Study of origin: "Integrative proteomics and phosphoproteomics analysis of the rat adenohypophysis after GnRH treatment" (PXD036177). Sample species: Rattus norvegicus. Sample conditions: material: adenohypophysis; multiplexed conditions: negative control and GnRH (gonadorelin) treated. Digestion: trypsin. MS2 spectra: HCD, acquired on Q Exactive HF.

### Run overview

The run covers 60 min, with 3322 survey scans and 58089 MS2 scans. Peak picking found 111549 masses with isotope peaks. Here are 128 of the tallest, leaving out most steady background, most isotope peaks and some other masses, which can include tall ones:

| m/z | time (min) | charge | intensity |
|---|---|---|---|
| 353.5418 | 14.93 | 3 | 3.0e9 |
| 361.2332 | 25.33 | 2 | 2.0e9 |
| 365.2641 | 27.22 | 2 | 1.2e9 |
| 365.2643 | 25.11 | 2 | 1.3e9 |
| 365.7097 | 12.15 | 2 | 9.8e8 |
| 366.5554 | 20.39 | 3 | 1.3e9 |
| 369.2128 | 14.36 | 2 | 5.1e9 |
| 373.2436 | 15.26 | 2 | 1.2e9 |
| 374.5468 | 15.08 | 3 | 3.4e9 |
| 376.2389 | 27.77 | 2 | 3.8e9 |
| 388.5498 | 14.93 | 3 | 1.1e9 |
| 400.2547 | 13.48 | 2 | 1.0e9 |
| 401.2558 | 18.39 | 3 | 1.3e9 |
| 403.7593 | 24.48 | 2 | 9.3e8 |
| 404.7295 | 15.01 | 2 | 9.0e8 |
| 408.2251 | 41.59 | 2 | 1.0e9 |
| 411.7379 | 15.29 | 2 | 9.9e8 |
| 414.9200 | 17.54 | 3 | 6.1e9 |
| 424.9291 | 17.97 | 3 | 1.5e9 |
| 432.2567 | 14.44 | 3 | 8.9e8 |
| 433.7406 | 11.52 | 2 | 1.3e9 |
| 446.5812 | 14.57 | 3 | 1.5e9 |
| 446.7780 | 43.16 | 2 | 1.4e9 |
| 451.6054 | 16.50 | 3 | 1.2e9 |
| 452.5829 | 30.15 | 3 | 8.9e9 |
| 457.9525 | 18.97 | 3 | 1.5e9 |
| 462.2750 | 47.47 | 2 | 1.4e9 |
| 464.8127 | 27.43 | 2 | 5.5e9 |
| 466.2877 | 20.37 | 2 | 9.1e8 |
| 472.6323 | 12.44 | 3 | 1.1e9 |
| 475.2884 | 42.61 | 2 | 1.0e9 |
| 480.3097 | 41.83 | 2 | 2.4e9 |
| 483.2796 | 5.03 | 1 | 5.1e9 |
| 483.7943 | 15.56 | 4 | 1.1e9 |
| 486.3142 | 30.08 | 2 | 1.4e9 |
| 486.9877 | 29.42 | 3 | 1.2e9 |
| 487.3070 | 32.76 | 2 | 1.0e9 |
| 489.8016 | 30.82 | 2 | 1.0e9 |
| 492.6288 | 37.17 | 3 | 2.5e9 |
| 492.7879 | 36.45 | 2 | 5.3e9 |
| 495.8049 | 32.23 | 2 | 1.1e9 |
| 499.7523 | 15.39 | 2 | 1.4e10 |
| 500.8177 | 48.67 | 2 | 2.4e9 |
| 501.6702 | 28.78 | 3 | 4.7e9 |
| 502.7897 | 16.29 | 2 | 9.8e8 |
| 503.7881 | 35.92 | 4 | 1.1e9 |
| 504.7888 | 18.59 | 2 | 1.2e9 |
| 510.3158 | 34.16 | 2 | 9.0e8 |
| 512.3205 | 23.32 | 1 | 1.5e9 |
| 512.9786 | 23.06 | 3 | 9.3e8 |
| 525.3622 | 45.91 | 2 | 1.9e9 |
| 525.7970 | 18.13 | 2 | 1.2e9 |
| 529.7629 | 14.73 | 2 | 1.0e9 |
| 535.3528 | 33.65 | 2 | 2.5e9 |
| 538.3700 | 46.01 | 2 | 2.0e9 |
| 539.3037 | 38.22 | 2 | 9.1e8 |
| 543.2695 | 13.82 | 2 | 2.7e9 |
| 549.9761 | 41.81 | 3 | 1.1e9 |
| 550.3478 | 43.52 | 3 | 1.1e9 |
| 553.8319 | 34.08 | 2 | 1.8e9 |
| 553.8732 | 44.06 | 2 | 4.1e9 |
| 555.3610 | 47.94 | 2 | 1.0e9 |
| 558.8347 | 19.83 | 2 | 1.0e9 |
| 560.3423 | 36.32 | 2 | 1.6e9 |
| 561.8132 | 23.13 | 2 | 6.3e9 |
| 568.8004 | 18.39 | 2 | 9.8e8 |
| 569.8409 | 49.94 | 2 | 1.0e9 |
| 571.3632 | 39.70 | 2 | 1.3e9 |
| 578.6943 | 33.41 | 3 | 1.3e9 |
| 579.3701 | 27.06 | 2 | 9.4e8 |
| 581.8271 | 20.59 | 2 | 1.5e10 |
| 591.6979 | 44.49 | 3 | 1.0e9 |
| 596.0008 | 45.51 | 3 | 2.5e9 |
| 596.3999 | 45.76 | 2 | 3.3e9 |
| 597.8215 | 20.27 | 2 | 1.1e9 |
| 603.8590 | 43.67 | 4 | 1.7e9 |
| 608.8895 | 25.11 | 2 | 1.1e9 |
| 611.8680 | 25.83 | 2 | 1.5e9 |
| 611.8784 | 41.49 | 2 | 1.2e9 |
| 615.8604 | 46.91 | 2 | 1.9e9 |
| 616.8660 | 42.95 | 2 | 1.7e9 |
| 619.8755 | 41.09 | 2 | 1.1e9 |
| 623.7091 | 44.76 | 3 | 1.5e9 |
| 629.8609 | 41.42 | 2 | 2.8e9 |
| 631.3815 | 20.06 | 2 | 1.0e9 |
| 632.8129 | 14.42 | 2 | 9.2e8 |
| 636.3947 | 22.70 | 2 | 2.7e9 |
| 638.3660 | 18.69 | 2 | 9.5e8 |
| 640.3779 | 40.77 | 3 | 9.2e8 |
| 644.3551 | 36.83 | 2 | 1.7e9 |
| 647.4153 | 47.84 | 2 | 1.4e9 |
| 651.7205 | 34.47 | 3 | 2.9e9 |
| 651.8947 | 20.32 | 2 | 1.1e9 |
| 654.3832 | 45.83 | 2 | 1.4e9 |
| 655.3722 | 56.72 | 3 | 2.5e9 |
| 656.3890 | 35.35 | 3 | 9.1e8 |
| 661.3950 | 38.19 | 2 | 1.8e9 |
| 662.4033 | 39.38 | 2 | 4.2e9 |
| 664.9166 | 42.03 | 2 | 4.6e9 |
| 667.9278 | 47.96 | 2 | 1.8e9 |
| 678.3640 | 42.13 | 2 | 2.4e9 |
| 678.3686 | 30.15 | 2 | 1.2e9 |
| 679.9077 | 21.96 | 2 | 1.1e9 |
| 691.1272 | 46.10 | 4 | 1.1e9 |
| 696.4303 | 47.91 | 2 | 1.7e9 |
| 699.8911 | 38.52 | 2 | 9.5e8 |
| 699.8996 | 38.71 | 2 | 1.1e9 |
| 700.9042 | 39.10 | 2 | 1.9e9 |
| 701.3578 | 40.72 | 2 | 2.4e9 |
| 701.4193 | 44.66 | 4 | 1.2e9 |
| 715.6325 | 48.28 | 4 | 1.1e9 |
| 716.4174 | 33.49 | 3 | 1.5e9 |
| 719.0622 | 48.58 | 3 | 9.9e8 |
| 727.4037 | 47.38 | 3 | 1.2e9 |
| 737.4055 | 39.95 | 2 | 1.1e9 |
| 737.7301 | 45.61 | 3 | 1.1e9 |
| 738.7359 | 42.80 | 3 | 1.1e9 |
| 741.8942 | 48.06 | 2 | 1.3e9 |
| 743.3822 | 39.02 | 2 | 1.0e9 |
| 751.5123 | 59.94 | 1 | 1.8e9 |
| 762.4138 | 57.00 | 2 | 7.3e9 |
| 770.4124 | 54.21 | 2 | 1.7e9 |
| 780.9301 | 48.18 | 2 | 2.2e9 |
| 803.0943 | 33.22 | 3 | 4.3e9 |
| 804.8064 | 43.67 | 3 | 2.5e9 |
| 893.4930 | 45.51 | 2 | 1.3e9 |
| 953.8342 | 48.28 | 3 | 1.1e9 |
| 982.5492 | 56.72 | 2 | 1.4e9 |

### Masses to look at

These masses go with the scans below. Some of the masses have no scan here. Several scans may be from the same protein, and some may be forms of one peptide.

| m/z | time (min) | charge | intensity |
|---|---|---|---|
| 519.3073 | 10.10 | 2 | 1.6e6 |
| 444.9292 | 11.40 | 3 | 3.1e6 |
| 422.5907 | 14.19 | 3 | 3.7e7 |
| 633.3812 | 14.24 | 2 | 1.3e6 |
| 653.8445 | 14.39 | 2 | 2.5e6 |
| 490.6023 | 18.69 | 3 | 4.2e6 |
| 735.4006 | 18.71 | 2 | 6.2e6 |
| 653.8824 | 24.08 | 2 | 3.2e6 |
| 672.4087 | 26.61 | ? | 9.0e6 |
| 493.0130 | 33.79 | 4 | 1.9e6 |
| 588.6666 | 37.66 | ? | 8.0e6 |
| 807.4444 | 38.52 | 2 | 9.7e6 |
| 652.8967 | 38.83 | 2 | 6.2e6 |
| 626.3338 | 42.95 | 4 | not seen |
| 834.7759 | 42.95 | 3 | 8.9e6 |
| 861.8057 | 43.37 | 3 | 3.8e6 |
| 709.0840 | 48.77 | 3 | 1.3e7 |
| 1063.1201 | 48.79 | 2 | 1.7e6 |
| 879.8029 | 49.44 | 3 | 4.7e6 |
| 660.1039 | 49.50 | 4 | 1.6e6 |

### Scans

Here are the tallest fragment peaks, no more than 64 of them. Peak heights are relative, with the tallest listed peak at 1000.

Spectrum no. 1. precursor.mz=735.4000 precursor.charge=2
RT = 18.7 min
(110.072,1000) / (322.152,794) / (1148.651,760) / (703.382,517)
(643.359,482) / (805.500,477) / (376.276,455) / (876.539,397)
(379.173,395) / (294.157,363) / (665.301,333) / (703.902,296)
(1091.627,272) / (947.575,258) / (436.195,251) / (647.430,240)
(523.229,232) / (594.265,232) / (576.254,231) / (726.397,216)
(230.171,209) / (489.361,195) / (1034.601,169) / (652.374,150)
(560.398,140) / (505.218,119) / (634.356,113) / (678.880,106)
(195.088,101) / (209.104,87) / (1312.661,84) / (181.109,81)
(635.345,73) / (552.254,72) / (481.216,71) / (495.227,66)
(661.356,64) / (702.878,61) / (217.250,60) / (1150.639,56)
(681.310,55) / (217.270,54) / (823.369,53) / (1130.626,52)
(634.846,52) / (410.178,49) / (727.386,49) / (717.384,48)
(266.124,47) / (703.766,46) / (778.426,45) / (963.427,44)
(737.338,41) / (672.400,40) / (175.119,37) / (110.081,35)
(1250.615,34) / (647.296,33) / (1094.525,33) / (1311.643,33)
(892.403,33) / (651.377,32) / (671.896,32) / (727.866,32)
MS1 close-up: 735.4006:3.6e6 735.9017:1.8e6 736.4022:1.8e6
Best candidate: (ac)-AAHGGSAAASSALK(tmt)
P(correct): 0.99
Source protein: UBX domain-containing protein 7 (Ubxn7, A6IRS3)
Matched peaks: H immonium 110.072 | AH-CO internal 181.109 | HG internal 195.088 | AH internal 209.104 | cleaved tag 230.171 | AHG internal 266.124 | a3 294.157 | b3 322.152 | y1 376.276 | b4 379.173 | b5 436.195 | y2 489.361 | b6-H2O 505.218 | b6 523.229 | y3 560.398 | b7-H2O 576.254 | b7 594.265 | y12-H2O²⁺ 634.356 | y12-NH3²⁺ 634.846 | y12-NH3²⁺ isotope 635.345 | y12²⁺ 643.359 | b8-H2O 647.296 | y4 647.430 | b8 665.301 | y13²⁺ 678.880 | precursor-H2O²⁺ 726.397 | y6 805.500 | b10 823.369 | y7 876.539 | y8 947.575 | b12-H2O 963.427 | y9 1034.601 | y10 1091.627 | b13 1094.525 | y11 1148.651

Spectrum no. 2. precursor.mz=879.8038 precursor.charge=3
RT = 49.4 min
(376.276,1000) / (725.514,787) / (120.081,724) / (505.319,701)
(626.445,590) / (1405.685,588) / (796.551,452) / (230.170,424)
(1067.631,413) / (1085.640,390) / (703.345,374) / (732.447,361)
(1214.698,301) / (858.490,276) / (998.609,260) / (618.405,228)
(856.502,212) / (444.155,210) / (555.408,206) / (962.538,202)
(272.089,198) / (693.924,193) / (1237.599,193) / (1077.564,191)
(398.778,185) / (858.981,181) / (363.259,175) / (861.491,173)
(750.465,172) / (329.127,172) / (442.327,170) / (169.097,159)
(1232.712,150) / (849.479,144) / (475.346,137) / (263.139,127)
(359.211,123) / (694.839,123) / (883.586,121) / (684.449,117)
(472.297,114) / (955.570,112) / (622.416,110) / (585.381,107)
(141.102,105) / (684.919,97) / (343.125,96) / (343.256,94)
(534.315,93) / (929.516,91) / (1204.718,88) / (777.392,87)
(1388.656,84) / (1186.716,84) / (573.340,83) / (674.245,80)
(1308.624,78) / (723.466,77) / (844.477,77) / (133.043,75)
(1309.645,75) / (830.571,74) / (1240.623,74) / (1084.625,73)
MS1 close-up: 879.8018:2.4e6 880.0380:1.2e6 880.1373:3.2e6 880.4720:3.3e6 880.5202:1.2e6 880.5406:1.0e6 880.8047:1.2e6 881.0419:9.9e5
Best candidate: (tmt)-LVLAVASDSFPAC(cam)DTENLEK(tmt)
P(correct): 0.99
Source protein: Zinc finger, DBF-type containing 2 (Zdbf2, D4A582)
Matched peaks: F immonium 120.081 | C(cam) immonium 133.043 | PA-CO internal 141.102 | PA internal 169.097 | cleaved tag 230.170 | PAC(cam) internal 329.127 | b1 343.256 | y1 376.276 | b2 442.327 | PAC(cam)D internal 444.155 | y2 505.319 | b3 555.408 | y3 618.405 | b4 626.445 | PAC(cam)DTE internal 674.245 | y10-NH3²⁺ 694.839 | y10²⁺ 703.345 | b5 725.514 | y4 732.447 | b6 796.551 | y5 861.491 | b7 883.586 | y6 962.538 | b8 998.609 | b9-H2O 1067.631 | y7 1077.564 | b9 1085.640 | a10 1204.718 | b10-H2O 1214.698 | b10 1232.712 | y8 1237.599 | y9 1308.624 | y10-NH3 1388.656 | y10 1405.685

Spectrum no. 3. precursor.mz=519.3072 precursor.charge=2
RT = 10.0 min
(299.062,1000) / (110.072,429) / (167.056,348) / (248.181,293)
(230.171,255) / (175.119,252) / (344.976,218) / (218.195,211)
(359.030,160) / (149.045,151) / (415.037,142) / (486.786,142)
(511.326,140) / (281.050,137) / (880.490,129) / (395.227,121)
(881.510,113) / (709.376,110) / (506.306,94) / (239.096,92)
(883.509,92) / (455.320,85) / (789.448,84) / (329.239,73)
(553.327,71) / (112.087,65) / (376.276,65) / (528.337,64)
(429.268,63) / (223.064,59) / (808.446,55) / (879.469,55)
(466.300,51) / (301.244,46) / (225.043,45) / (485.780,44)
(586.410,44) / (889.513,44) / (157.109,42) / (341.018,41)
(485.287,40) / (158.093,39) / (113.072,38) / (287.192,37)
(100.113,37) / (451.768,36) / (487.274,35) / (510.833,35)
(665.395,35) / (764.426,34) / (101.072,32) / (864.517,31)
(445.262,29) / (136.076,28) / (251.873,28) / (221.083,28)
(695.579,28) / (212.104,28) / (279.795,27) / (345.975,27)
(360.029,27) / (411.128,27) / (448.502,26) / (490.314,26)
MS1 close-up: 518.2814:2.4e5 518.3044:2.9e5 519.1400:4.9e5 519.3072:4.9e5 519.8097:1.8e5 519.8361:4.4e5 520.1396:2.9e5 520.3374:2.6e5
Best candidate: (tmt)-VHSPNVR
P(correct): 0.90
Source protein: AMP deaminase 2 (Ampd2, Q02356)
Matched peaks: H immonium 110.072 | R-NH3 immonium 112.087 | y1-H2O 157.109 | y1-NH3 158.093 | y1 175.119 | cleaved tag 230.171 | a1 301.244 | b1 329.239 | b2 466.300 | y4 485.287 | b3 553.327 | y6 709.376 | b5 764.426

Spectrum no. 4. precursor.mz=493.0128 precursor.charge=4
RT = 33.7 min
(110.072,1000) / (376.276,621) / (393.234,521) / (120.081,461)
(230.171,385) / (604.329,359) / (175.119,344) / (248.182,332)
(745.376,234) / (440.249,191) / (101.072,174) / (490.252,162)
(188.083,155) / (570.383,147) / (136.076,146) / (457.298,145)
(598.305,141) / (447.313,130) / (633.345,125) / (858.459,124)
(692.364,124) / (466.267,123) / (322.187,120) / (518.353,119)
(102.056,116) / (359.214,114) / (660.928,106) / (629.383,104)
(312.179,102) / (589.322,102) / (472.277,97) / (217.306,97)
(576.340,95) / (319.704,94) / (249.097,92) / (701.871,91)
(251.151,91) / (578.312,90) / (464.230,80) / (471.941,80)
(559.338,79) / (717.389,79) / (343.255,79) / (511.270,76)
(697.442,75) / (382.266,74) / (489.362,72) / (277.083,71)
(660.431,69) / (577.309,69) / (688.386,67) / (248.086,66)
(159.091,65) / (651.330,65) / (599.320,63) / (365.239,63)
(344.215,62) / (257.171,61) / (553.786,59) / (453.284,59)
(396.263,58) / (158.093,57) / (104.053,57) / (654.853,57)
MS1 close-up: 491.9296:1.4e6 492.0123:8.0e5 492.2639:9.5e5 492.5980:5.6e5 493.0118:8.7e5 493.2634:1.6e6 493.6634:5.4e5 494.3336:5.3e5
Best candidate: (tmt)-YPNLEQHLFSAQHR
P(correct): 0.99
Source protein: Zinc finger, DBF-type containing 2 (Zdbf2, D4A582)
Matched peaks: Q immonium 101.072 | E immonium 102.056 | H immonium 110.072 | F immonium 120.081 | Y immonium 136.076 | y1-NH3 158.093 | y1 175.119 | cleaved tag 230.171 | HL internal 251.151 | y2 312.179 | a1 365.239 | b1 393.234 | b2-H2O 472.277 | y4 511.270 | a3 576.340 | y5 598.305 | b3 604.329 | y6 745.376 | y7 858.459

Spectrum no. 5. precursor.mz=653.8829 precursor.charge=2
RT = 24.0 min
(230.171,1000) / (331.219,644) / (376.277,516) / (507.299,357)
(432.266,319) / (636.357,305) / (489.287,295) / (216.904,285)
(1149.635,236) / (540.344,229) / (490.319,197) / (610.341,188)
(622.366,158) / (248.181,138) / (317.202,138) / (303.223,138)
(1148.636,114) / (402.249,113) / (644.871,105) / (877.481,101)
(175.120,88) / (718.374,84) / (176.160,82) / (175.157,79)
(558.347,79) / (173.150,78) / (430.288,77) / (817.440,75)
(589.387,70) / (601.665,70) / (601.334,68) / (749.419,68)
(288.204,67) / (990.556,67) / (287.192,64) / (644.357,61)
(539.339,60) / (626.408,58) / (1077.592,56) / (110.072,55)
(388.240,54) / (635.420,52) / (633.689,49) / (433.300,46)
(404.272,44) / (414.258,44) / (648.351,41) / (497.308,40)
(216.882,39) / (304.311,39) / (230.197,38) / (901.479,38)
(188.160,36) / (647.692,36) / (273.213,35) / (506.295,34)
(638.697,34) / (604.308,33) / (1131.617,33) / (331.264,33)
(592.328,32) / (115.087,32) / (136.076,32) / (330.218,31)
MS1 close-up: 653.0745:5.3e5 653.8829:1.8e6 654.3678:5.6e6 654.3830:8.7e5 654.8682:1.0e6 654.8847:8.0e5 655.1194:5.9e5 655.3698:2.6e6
Best candidate: (tmt)-SIQC(cam)VGGK(tmt)
P(correct): 0.99
Source protein: Zinc finger, DBF-type containing 2 (Zdbf2, D4A582)
Matched peaks: cleaved tag 230.171 | b1 317.202 | y1 376.277 | b2 430.288 | y2 433.300 | y3 490.319 | b3-H2O 540.344 | b3 558.347 | y4 589.387 | precursor-H2O²⁺ 644.871 | b4 718.374 | y5 749.419 | b5 817.440 | y6 877.481 | y7 990.556

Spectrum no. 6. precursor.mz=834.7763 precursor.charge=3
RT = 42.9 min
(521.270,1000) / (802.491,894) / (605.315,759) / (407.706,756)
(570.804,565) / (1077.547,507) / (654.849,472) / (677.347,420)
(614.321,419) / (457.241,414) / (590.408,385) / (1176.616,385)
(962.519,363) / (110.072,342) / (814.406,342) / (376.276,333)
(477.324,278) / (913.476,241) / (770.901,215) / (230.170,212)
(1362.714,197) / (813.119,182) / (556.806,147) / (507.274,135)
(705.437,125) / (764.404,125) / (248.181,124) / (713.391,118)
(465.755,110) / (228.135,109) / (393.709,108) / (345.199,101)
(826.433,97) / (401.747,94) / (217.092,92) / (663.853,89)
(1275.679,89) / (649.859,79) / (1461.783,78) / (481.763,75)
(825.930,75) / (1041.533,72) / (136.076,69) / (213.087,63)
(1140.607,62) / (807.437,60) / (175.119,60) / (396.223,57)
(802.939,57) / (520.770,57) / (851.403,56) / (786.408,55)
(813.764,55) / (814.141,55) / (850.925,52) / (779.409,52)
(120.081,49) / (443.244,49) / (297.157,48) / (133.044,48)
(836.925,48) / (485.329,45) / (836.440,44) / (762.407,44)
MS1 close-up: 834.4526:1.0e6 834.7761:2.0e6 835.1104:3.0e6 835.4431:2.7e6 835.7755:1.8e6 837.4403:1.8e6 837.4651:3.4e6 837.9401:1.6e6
Best candidate: (tmt)-DNFAHVQVSVVDC(cam)PDLTK(tmt)
P(correct): 0.99
Source protein: Ester hydrolase C11orf54 homolog (Q5U2Q3)
Matched peaks: H immonium 110.072 | F immonium 120.081 | C(cam) immonium 133.044 | PD internal 213.087 | VQ internal 228.135 | cleaved tag 230.170 | b1 345.199 | y1 376.276 | y5²⁺ 401.747 | b5²⁺ 407.706 | b6²⁺ 457.241 | y2 477.324 | y6²⁺ 481.763 | b7²⁺ 521.270 | b8²⁺ 570.804 | y3 590.408 | b9-H2O²⁺ 605.315 | b9²⁺ 614.321 | b10-H2O²⁺ 654.849 | b10²⁺ 663.853 | b4 677.347 | y4 705.437 | b11²⁺ 713.391 | b12²⁺ 770.901 | a5 786.408 | y5 802.491 | b5 814.406 | y13-NH3²⁺ 836.440 | b13²⁺ 850.925 | b6 913.476 | y6 962.519 | b7 1041.533 | y7 1077.547 | b8 1140.607 | y8 1176.616 | y9 1275.679 | y10 1362.714 | y11 1461.783

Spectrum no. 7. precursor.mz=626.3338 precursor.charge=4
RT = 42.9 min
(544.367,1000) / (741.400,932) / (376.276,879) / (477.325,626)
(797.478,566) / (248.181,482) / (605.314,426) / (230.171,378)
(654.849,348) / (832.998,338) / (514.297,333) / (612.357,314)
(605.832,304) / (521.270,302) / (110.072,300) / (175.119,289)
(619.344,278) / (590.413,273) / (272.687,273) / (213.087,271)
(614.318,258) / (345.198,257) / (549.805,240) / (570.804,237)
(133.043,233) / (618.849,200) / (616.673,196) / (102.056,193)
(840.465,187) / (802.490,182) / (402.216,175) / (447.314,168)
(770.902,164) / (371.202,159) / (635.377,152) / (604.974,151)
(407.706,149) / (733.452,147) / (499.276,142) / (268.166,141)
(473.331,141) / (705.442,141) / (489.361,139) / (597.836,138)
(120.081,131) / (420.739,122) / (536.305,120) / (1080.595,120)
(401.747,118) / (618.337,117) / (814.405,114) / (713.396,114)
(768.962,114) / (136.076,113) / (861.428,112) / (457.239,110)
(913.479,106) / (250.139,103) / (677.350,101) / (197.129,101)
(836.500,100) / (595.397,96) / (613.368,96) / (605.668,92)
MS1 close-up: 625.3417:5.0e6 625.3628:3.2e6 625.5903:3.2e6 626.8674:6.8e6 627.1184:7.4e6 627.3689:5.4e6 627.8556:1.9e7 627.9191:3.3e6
The same neutral mass as scan 6, in a different charge state and at about the same time. Shared peaks include scan 6's b11²⁺, b12²⁺, y1, y2, y3, y4, y5 and y5²⁺.
Best candidate: (tmt)-DNFAHVQVSVVDC(cam)PDLTK(tmt)
P(correct): 0.99
Source protein: Ester hydrolase C11orf54 homolog (Q5U2Q3)
Matched peaks: H immonium 110.072 | F immonium 120.081 | C(cam) immonium 133.043 | cleaved tag 230.171 | b1 345.198 | y1 376.276 | y5²⁺ 401.747 | b5²⁺ 407.706 | b6²⁺ 457.239 | y2 477.325 | b7²⁺ 521.270 | b8²⁺ 570.804 | y3 590.413 | b9-H2O²⁺ 605.314 | b9²⁺ 614.318 | b10-H2O²⁺ 654.849 | b4 677.350 | y4 705.442 | b11²⁺ 713.396 | b12²⁺ 770.902 | y5 802.490 | b5 814.405 | b6 913.479

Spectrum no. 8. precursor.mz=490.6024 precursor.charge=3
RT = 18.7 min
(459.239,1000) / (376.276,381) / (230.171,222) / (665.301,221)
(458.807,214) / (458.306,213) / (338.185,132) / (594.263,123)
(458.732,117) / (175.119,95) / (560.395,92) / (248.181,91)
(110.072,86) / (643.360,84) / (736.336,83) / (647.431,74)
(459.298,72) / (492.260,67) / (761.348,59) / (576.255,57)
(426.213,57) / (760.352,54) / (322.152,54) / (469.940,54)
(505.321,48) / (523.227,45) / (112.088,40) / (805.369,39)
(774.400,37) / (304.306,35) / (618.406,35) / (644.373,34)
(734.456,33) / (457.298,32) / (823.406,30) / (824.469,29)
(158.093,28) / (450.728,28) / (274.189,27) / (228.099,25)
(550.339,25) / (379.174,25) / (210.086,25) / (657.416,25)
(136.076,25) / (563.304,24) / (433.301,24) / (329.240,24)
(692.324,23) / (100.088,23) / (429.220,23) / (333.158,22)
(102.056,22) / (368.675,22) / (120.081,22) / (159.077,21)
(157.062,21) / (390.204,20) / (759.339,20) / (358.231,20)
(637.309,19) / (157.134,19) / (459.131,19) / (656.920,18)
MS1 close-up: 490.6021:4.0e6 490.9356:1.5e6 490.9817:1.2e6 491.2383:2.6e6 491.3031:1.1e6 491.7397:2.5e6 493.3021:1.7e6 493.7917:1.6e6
The same neutral mass as scan 1, at another charge and at about the same time. Shared peaks include scan 1's b4, b6, b7, b8, y1, y3, y4 and y12²⁺.
Best candidate: (ac)-AAHGGSAAASSALK(tmt)
P(correct): 0.99
Source protein: UBX domain-containing protein 7 (Ubxn7, A6IRS3)
Matched peaks: H immonium 110.072 | cleaved tag 230.171 | b3 322.152 | b8²⁺ 333.158 | b9²⁺ 368.675 | y1 376.276 | b4 379.174 | b6 523.227 | y3 560.395 | b7-H2O 576.255 | b7 594.263 | a8 637.309 | y12²⁺ 643.360 | y4 647.431 | b8 665.301 | y5 734.456 | b9 736.336 | b10-H2O 805.369

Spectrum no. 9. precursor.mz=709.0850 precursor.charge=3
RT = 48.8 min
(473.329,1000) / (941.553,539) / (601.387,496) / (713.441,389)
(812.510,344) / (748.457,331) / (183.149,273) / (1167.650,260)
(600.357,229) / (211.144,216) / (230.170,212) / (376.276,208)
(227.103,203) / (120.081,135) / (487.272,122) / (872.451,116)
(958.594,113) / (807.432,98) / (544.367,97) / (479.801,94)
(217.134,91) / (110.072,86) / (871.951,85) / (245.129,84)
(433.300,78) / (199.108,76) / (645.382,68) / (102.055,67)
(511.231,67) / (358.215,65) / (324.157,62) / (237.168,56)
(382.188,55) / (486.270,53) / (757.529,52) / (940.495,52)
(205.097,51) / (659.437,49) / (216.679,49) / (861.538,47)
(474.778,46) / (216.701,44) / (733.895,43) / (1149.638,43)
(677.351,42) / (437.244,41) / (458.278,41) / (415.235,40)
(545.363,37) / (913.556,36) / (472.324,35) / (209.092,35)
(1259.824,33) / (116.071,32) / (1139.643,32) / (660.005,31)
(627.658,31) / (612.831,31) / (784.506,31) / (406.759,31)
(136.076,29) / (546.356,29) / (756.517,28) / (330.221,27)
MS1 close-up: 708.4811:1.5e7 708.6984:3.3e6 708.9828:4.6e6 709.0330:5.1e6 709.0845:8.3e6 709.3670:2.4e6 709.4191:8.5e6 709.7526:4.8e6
Best candidate: (tmt)-QEILVEPEPLFGAPK(tmt)
P(correct): 0.99
Source protein: UBX domain-containing protein 7 (Ubxn7, A6IRS3)
Matched peaks: E immonium 102.055 | F immonium 120.081 | PL-CO internal 183.149 | EP-CO internal 199.108 | FG internal 205.097 | EP-H2O internal 209.092 | PL internal 211.144 | EP internal 227.103 | cleaved tag 230.170 | y2²⁺ 237.168 | PEP internal 324.157 | PLF internal 358.215 | y1 376.276 | PLFG internal 415.235 | y2 473.329 | y7²⁺ 479.801 | PLFGA internal 486.270 | b2 487.272 | y3 544.367 | b3 600.357 | y4 601.387 | b4 713.441 | y5 748.457 | b5 812.510 | y6 861.538 | a6 913.556 | b6 941.553 | y7 958.594 | b8-H2O 1149.638 | b8 1167.650

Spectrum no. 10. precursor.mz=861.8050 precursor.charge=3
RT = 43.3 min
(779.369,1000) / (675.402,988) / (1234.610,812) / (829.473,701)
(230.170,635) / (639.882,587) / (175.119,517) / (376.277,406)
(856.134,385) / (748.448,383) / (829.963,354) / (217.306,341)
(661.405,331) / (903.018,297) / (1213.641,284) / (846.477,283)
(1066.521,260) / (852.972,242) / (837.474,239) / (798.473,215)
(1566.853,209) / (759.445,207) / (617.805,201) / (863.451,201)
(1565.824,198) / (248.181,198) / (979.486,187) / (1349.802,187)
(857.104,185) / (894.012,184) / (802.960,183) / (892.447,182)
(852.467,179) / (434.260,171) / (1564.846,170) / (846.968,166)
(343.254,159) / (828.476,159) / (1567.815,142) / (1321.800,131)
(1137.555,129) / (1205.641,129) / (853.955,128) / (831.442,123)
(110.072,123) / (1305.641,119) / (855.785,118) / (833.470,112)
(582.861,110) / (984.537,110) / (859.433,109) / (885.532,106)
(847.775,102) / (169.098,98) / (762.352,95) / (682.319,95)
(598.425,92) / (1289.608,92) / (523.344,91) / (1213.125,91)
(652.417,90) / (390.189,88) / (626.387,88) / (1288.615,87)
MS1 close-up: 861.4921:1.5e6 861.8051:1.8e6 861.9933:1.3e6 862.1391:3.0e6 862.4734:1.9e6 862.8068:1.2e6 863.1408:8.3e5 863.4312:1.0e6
Best candidate: (tmt)-LVRPPVIC(cam)NAPASSLPSGSFER
P(correct): 0.99
Source protein: Zinc finger, DBF-type containing 2 (Zdbf2, D4A582)
Matched peaks: AP internal 169.098 | y1 175.119 | cleaved tag 230.170 | b1 343.254 | y7²⁺ 390.189 | b8²⁺ 582.861 | b3 598.425 | y12²⁺ 617.805 | b9²⁺ 639.882 | b10²⁺ 675.402 | y6 682.319 | b12²⁺ 759.445 | y7 779.369 | b13²⁺ 802.960 | b14-H2O²⁺ 837.474 | b14²⁺ 846.477 | precursor-NH3³⁺ 856.134 | y8 892.447 | b15-H2O²⁺ 894.012 | b15²⁺ 903.018 | y9 979.486 | y10 1066.521 | y11 1137.555 | y12 1234.610 | y13-NH3 1288.615 | y13-NH3 isotope 1289.608 | y13 1305.641 | a10 1321.800 | b10 1349.802

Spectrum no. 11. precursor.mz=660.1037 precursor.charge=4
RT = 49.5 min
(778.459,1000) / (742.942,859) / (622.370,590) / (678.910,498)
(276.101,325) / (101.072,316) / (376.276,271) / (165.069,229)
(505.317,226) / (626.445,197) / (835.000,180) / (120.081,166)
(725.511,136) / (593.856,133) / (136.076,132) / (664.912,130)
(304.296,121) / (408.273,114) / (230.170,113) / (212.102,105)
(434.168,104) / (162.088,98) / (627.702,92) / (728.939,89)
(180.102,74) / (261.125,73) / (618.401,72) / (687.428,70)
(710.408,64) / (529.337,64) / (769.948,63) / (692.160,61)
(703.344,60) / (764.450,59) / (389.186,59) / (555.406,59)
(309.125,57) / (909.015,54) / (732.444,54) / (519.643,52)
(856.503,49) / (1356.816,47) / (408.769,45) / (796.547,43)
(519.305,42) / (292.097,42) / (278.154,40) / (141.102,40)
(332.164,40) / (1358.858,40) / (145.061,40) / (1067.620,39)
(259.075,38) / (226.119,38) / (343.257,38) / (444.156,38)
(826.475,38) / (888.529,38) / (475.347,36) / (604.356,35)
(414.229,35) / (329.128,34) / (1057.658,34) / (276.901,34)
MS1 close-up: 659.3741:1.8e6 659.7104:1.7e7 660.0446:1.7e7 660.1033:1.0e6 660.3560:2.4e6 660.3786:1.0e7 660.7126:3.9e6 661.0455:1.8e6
The same neutral mass as scan 2, at another charge and at about the same time. The peaks in common include that scan's b4, b5, b6, y1, y2, y3, y4 and y10²⁺.
Best candidate: (tmt)-LVLAVASDSFPAC(cam)DTENLEK(tmt)
P(correct): 0.99
Source protein: Zinc finger, DBF-type containing 2 (Zdbf2, D4A582)
Matched peaks: F immonium 120.081 | cleaved tag 230.170 | b1 343.257 | y1 376.276 | y2 505.317 | b3 555.406 | y3 618.401 | b4 626.445 | y10²⁺ 703.344 | b5 725.511 | y4 732.444 | b6 796.547 | b9-H2O 1067.620

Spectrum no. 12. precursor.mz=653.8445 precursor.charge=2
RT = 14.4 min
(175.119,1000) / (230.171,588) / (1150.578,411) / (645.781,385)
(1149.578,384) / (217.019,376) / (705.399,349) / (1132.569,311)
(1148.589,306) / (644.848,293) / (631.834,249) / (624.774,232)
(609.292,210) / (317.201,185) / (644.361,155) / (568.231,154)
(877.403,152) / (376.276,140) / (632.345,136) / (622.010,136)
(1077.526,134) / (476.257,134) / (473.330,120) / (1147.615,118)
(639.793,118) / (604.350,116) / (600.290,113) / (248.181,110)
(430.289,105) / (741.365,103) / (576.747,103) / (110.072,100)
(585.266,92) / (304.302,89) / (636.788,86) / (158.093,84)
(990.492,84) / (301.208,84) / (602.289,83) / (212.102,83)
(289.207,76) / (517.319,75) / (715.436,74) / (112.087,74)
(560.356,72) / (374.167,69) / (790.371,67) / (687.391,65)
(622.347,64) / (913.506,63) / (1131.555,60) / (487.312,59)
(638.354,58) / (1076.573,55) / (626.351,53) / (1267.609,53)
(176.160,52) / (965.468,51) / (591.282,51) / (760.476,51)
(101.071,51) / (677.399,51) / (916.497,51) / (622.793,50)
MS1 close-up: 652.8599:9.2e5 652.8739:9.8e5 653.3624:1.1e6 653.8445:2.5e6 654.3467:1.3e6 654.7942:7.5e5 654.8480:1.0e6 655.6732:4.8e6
Best candidate: (tmt)-SLSSTPNTDR
P(correct): 0.99
Source protein: Zinc finger, DBF-type containing 2 (Zdbf2, D4A582)
Matched peaks: R-NH3 immonium 112.087 | y1-NH3 158.093 | y1 175.119 | cleaved tag 230.171 | a1 289.207 | b1 317.201 | y3-NH3 374.167 | b2 430.289 | b3 517.319 | y5-NH3 585.266 | y5 602.289 | b4 604.350 | precursor-H2O²⁺ 644.848 | b5-H2O 687.391 | b5 705.399 | y7 790.371 | y8 877.403 | b7 916.497 | y9 990.492 | b9 1132.569

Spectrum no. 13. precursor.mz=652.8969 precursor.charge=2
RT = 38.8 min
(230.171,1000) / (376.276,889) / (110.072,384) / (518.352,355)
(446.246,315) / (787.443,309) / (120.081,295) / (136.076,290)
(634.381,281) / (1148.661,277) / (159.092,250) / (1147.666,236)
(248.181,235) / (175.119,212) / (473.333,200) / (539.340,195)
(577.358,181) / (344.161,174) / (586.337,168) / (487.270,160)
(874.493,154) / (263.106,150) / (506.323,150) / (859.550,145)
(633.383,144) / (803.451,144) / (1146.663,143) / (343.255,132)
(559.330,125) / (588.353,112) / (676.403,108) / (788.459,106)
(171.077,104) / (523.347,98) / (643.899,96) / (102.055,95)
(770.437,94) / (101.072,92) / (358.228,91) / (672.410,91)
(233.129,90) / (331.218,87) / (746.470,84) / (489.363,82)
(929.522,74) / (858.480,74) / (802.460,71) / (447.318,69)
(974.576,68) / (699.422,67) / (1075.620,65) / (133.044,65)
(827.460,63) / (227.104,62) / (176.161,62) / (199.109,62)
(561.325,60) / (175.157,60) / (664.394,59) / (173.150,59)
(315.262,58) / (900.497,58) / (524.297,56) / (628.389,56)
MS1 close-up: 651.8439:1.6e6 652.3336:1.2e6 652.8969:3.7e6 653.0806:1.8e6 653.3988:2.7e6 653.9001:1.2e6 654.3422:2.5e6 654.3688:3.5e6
Best candidate: (tmt)-TDLLDAAK(tmt)
P(correct): 0.99
Source protein: AMP deaminase 2 (Ampd2, Q02356)
Matched peaks: cleaved tag 230.171 | b1 331.218 | y1 376.276 | b2 446.246 | y2 447.318 | y3 518.352 | b3 559.330 | y4 633.383 | precursor-H2O²⁺ 643.899 | b4 672.410 | y5 746.470 | b5 787.443 | b6 858.480 | y6 859.550 | b7 929.522 | y7 974.576

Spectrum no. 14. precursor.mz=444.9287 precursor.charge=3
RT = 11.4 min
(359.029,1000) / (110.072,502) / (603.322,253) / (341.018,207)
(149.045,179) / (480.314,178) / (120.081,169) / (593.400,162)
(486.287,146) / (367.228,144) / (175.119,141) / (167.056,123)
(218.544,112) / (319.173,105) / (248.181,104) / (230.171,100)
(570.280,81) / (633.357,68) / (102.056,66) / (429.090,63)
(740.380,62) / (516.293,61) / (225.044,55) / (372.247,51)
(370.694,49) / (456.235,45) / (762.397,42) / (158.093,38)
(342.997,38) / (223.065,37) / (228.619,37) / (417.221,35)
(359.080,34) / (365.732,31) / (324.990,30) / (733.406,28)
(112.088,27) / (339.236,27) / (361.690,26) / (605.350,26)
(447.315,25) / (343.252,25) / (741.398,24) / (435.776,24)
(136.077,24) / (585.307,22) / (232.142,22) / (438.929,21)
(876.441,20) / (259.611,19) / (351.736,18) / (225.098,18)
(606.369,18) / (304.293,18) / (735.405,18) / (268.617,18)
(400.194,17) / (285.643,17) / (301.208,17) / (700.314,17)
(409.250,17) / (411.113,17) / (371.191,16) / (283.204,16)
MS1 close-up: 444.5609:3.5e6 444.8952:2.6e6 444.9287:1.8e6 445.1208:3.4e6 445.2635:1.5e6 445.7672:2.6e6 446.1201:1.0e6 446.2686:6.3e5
Best candidate: (tmt)-HLLHSVNQR
P(correct): 0.99
Source protein: Kelch domain-containing protein 2 (Klhdc2, Q3KRE6)
Matched peaks: H immonium 110.072 | R-NH3 immonium 112.088 | y1-NH3 158.093 | y1 175.119 | cleaved tag 230.171 | a1 339.236 | y6-H2O²⁺ 361.690 | b4²⁺ 365.732 | b1 367.228 | y6²⁺ 370.694 | y3-NH3 400.194 | b5²⁺ 409.250 | y3 417.221 | precursor-H2O³⁺ 438.929 | b2 480.314 | y4 516.293 | y5-H2O 585.307 | b3 593.400 | y5 603.322 | y6 740.380
Probably mixed in: (tmt)-AANFENHSGR (3+, m/z 444.56): y2 232.142 | y3 319.173 | b2 372.247 | y4 456.235 | b3 486.287 | b4 633.357 | b5 762.397 | b6 876.441

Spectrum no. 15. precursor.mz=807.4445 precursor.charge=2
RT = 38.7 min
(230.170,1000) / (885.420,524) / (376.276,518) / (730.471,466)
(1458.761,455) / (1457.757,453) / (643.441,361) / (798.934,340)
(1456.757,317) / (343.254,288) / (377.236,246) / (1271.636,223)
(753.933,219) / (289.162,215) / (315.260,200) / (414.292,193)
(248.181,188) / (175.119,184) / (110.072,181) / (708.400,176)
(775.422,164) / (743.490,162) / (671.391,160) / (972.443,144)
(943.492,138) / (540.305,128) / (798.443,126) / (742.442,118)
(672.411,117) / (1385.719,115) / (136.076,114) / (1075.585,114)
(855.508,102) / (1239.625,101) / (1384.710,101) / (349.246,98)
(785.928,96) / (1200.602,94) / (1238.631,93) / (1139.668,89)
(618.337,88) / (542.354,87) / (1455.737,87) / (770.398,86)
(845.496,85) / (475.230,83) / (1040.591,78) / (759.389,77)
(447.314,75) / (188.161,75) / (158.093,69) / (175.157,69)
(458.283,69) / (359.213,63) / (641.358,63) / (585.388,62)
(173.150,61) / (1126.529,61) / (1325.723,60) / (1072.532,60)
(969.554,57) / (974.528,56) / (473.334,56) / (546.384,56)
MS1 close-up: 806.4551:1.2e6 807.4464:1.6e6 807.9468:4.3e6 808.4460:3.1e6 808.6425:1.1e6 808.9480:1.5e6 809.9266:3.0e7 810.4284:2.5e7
Best candidate: (tmt)-LAQEAINAVGEGGR
P(correct): 0.99
Source protein: EEF1A lysine methyltransferase 1 (RGD1306762_predicted, A6KHC3)
Matched peaks: y1-NH3 158.093 | y1 175.119 | cleaved tag 230.170 | y3 289.162 | a1 315.260 | b1 343.254 | b2 414.292 | y5 475.230 | b3 542.354 | b4 671.391 | b5 742.442 | y8 759.389 | precursor-H2O²⁺ 798.443 | precursor-NH3²⁺ 798.934 | b6 855.508 | y10 943.492 | b7 969.554 | b8 1040.591 | y11 1072.532 | b9 1139.668 | y12 1200.602 | y13 1271.636 | b11 1325.723

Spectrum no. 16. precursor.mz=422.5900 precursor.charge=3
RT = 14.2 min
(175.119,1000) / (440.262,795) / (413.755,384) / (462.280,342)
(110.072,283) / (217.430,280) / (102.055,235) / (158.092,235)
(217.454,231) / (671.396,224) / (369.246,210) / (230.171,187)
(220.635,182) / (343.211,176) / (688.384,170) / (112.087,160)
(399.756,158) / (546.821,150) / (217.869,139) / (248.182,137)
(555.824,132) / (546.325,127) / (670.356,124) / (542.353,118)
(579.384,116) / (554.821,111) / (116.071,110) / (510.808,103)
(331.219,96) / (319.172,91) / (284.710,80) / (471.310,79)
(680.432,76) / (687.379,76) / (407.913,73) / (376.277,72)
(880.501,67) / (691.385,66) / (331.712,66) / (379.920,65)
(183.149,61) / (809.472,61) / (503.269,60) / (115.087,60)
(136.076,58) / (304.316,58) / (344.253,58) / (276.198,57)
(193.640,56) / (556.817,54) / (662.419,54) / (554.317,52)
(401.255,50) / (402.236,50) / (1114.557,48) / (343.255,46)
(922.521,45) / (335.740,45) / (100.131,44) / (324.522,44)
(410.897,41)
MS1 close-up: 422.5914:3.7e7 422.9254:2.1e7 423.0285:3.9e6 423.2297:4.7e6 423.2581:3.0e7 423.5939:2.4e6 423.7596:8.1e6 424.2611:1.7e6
Best candidate: (tmt)-RPLTEPPAR
P(correct): 0.99
Source protein: UBX domain-containing protein 7 (Ubxn7, A6IRS3)
Matched peaks: E immonium 102.055 | R-NH3 immonium 112.087 | y1-NH3 158.092 | y1 175.119 | b1²⁺ 193.640 | y4²⁺ 220.635 | cleaved tag 230.171 | y3 343.211 | b5²⁺ 413.755 | y4 440.262 | b6²⁺ 462.280 | b7²⁺ 510.808 | b8²⁺ 546.325 | b8²⁺ isotope 546.821 | b3-NH3 579.384 | y6 670.356 | b4-NH3 680.432 | b5-NH3 809.472 | y8 880.501

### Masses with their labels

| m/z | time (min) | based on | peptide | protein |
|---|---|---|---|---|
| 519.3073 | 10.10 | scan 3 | (tmt)-VHSPNVR | Ampd2 |
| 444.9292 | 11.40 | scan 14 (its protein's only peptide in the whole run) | (tmt)-HLLHSVNQR | Klhdc2 (rests on one peptide) |
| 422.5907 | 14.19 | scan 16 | (tmt)-RPLTEPPAR | Ubxn7 |
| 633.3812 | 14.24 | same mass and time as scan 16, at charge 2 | (tmt)-RPLTEPPAR | Ubxn7 |
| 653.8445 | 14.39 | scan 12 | (tmt)-SLSSTPNTDR | Zdbf2 |
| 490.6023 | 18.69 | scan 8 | (ac)-AAHGGSAAASSALK(tmt) | Ubxn7 |
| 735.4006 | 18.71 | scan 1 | (ac)-AAHGGSAAASSALK(tmt) | Ubxn7 |
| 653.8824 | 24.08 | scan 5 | (tmt)-SIQC(cam)VGGK(tmt) | Zdbf2 |
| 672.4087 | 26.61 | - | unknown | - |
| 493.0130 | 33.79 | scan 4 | (tmt)-YPNLEQHLFSAQHR | Zdbf2 |
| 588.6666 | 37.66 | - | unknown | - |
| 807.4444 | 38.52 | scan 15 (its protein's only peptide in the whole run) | (tmt)-LAQEAINAVGEGGR | EEF1A lysine methyltransferase 1 (A6KHC3) (rests on one peptide) |
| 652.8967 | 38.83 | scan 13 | (tmt)-TDLLDAAK(tmt) | Ampd2 |
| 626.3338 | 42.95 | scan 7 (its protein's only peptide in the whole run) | (tmt)-DNFAHVQVSVVDC(cam)PDLTK(tmt) | Ester hydrolase C11orf54 homolog (Q5U2Q3) (rests on one peptide) |
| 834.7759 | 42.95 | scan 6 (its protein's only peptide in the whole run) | (tmt)-DNFAHVQVSVVDC(cam)PDLTK(tmt) | Ester hydrolase C11orf54 homolog (Q5U2Q3) (rests on one peptide) |
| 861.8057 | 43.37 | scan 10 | (tmt)-LVRPPVIC(cam)NAPASSLPSGSFER | Zdbf2 |
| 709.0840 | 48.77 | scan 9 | (tmt)-QEILVEPEPLFGAPK(tmt) | Ubxn7 |
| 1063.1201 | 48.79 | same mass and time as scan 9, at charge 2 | (tmt)-QEILVEPEPLFGAPK(tmt) | Ubxn7 |
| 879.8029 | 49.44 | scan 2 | (tmt)-LVLAVASDSFPAC(cam)DTENLEK(tmt) | Zdbf2 |
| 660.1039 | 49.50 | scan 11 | (tmt)-LVLAVASDSFPAC(cam)DTENLEK(tmt) | Zdbf2 |

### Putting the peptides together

- Scans 1, 8, 9 and 16: 3 peptides of UBX domain-containing protein 7 (Ubxn7, A6IRS3). These scans cover residues 2-15, 86-100 and 365-373 of its 490 residues.
- Scans 2, 4, 5, 10, 11 and 12: 5 peptides of Zinc finger, DBF-type containing 2 (Zdbf2, D4A582). These scans cover residues 15-28, 180-201, 211-230, 1909-1916 and 2352-2361 of its 2376 residues.
- Scans 3 and 13: 2 peptides of AMP deaminase 2 (Ampd2, Q02356). These scans cover residues 181-188 and 509-515 of its 824 residues.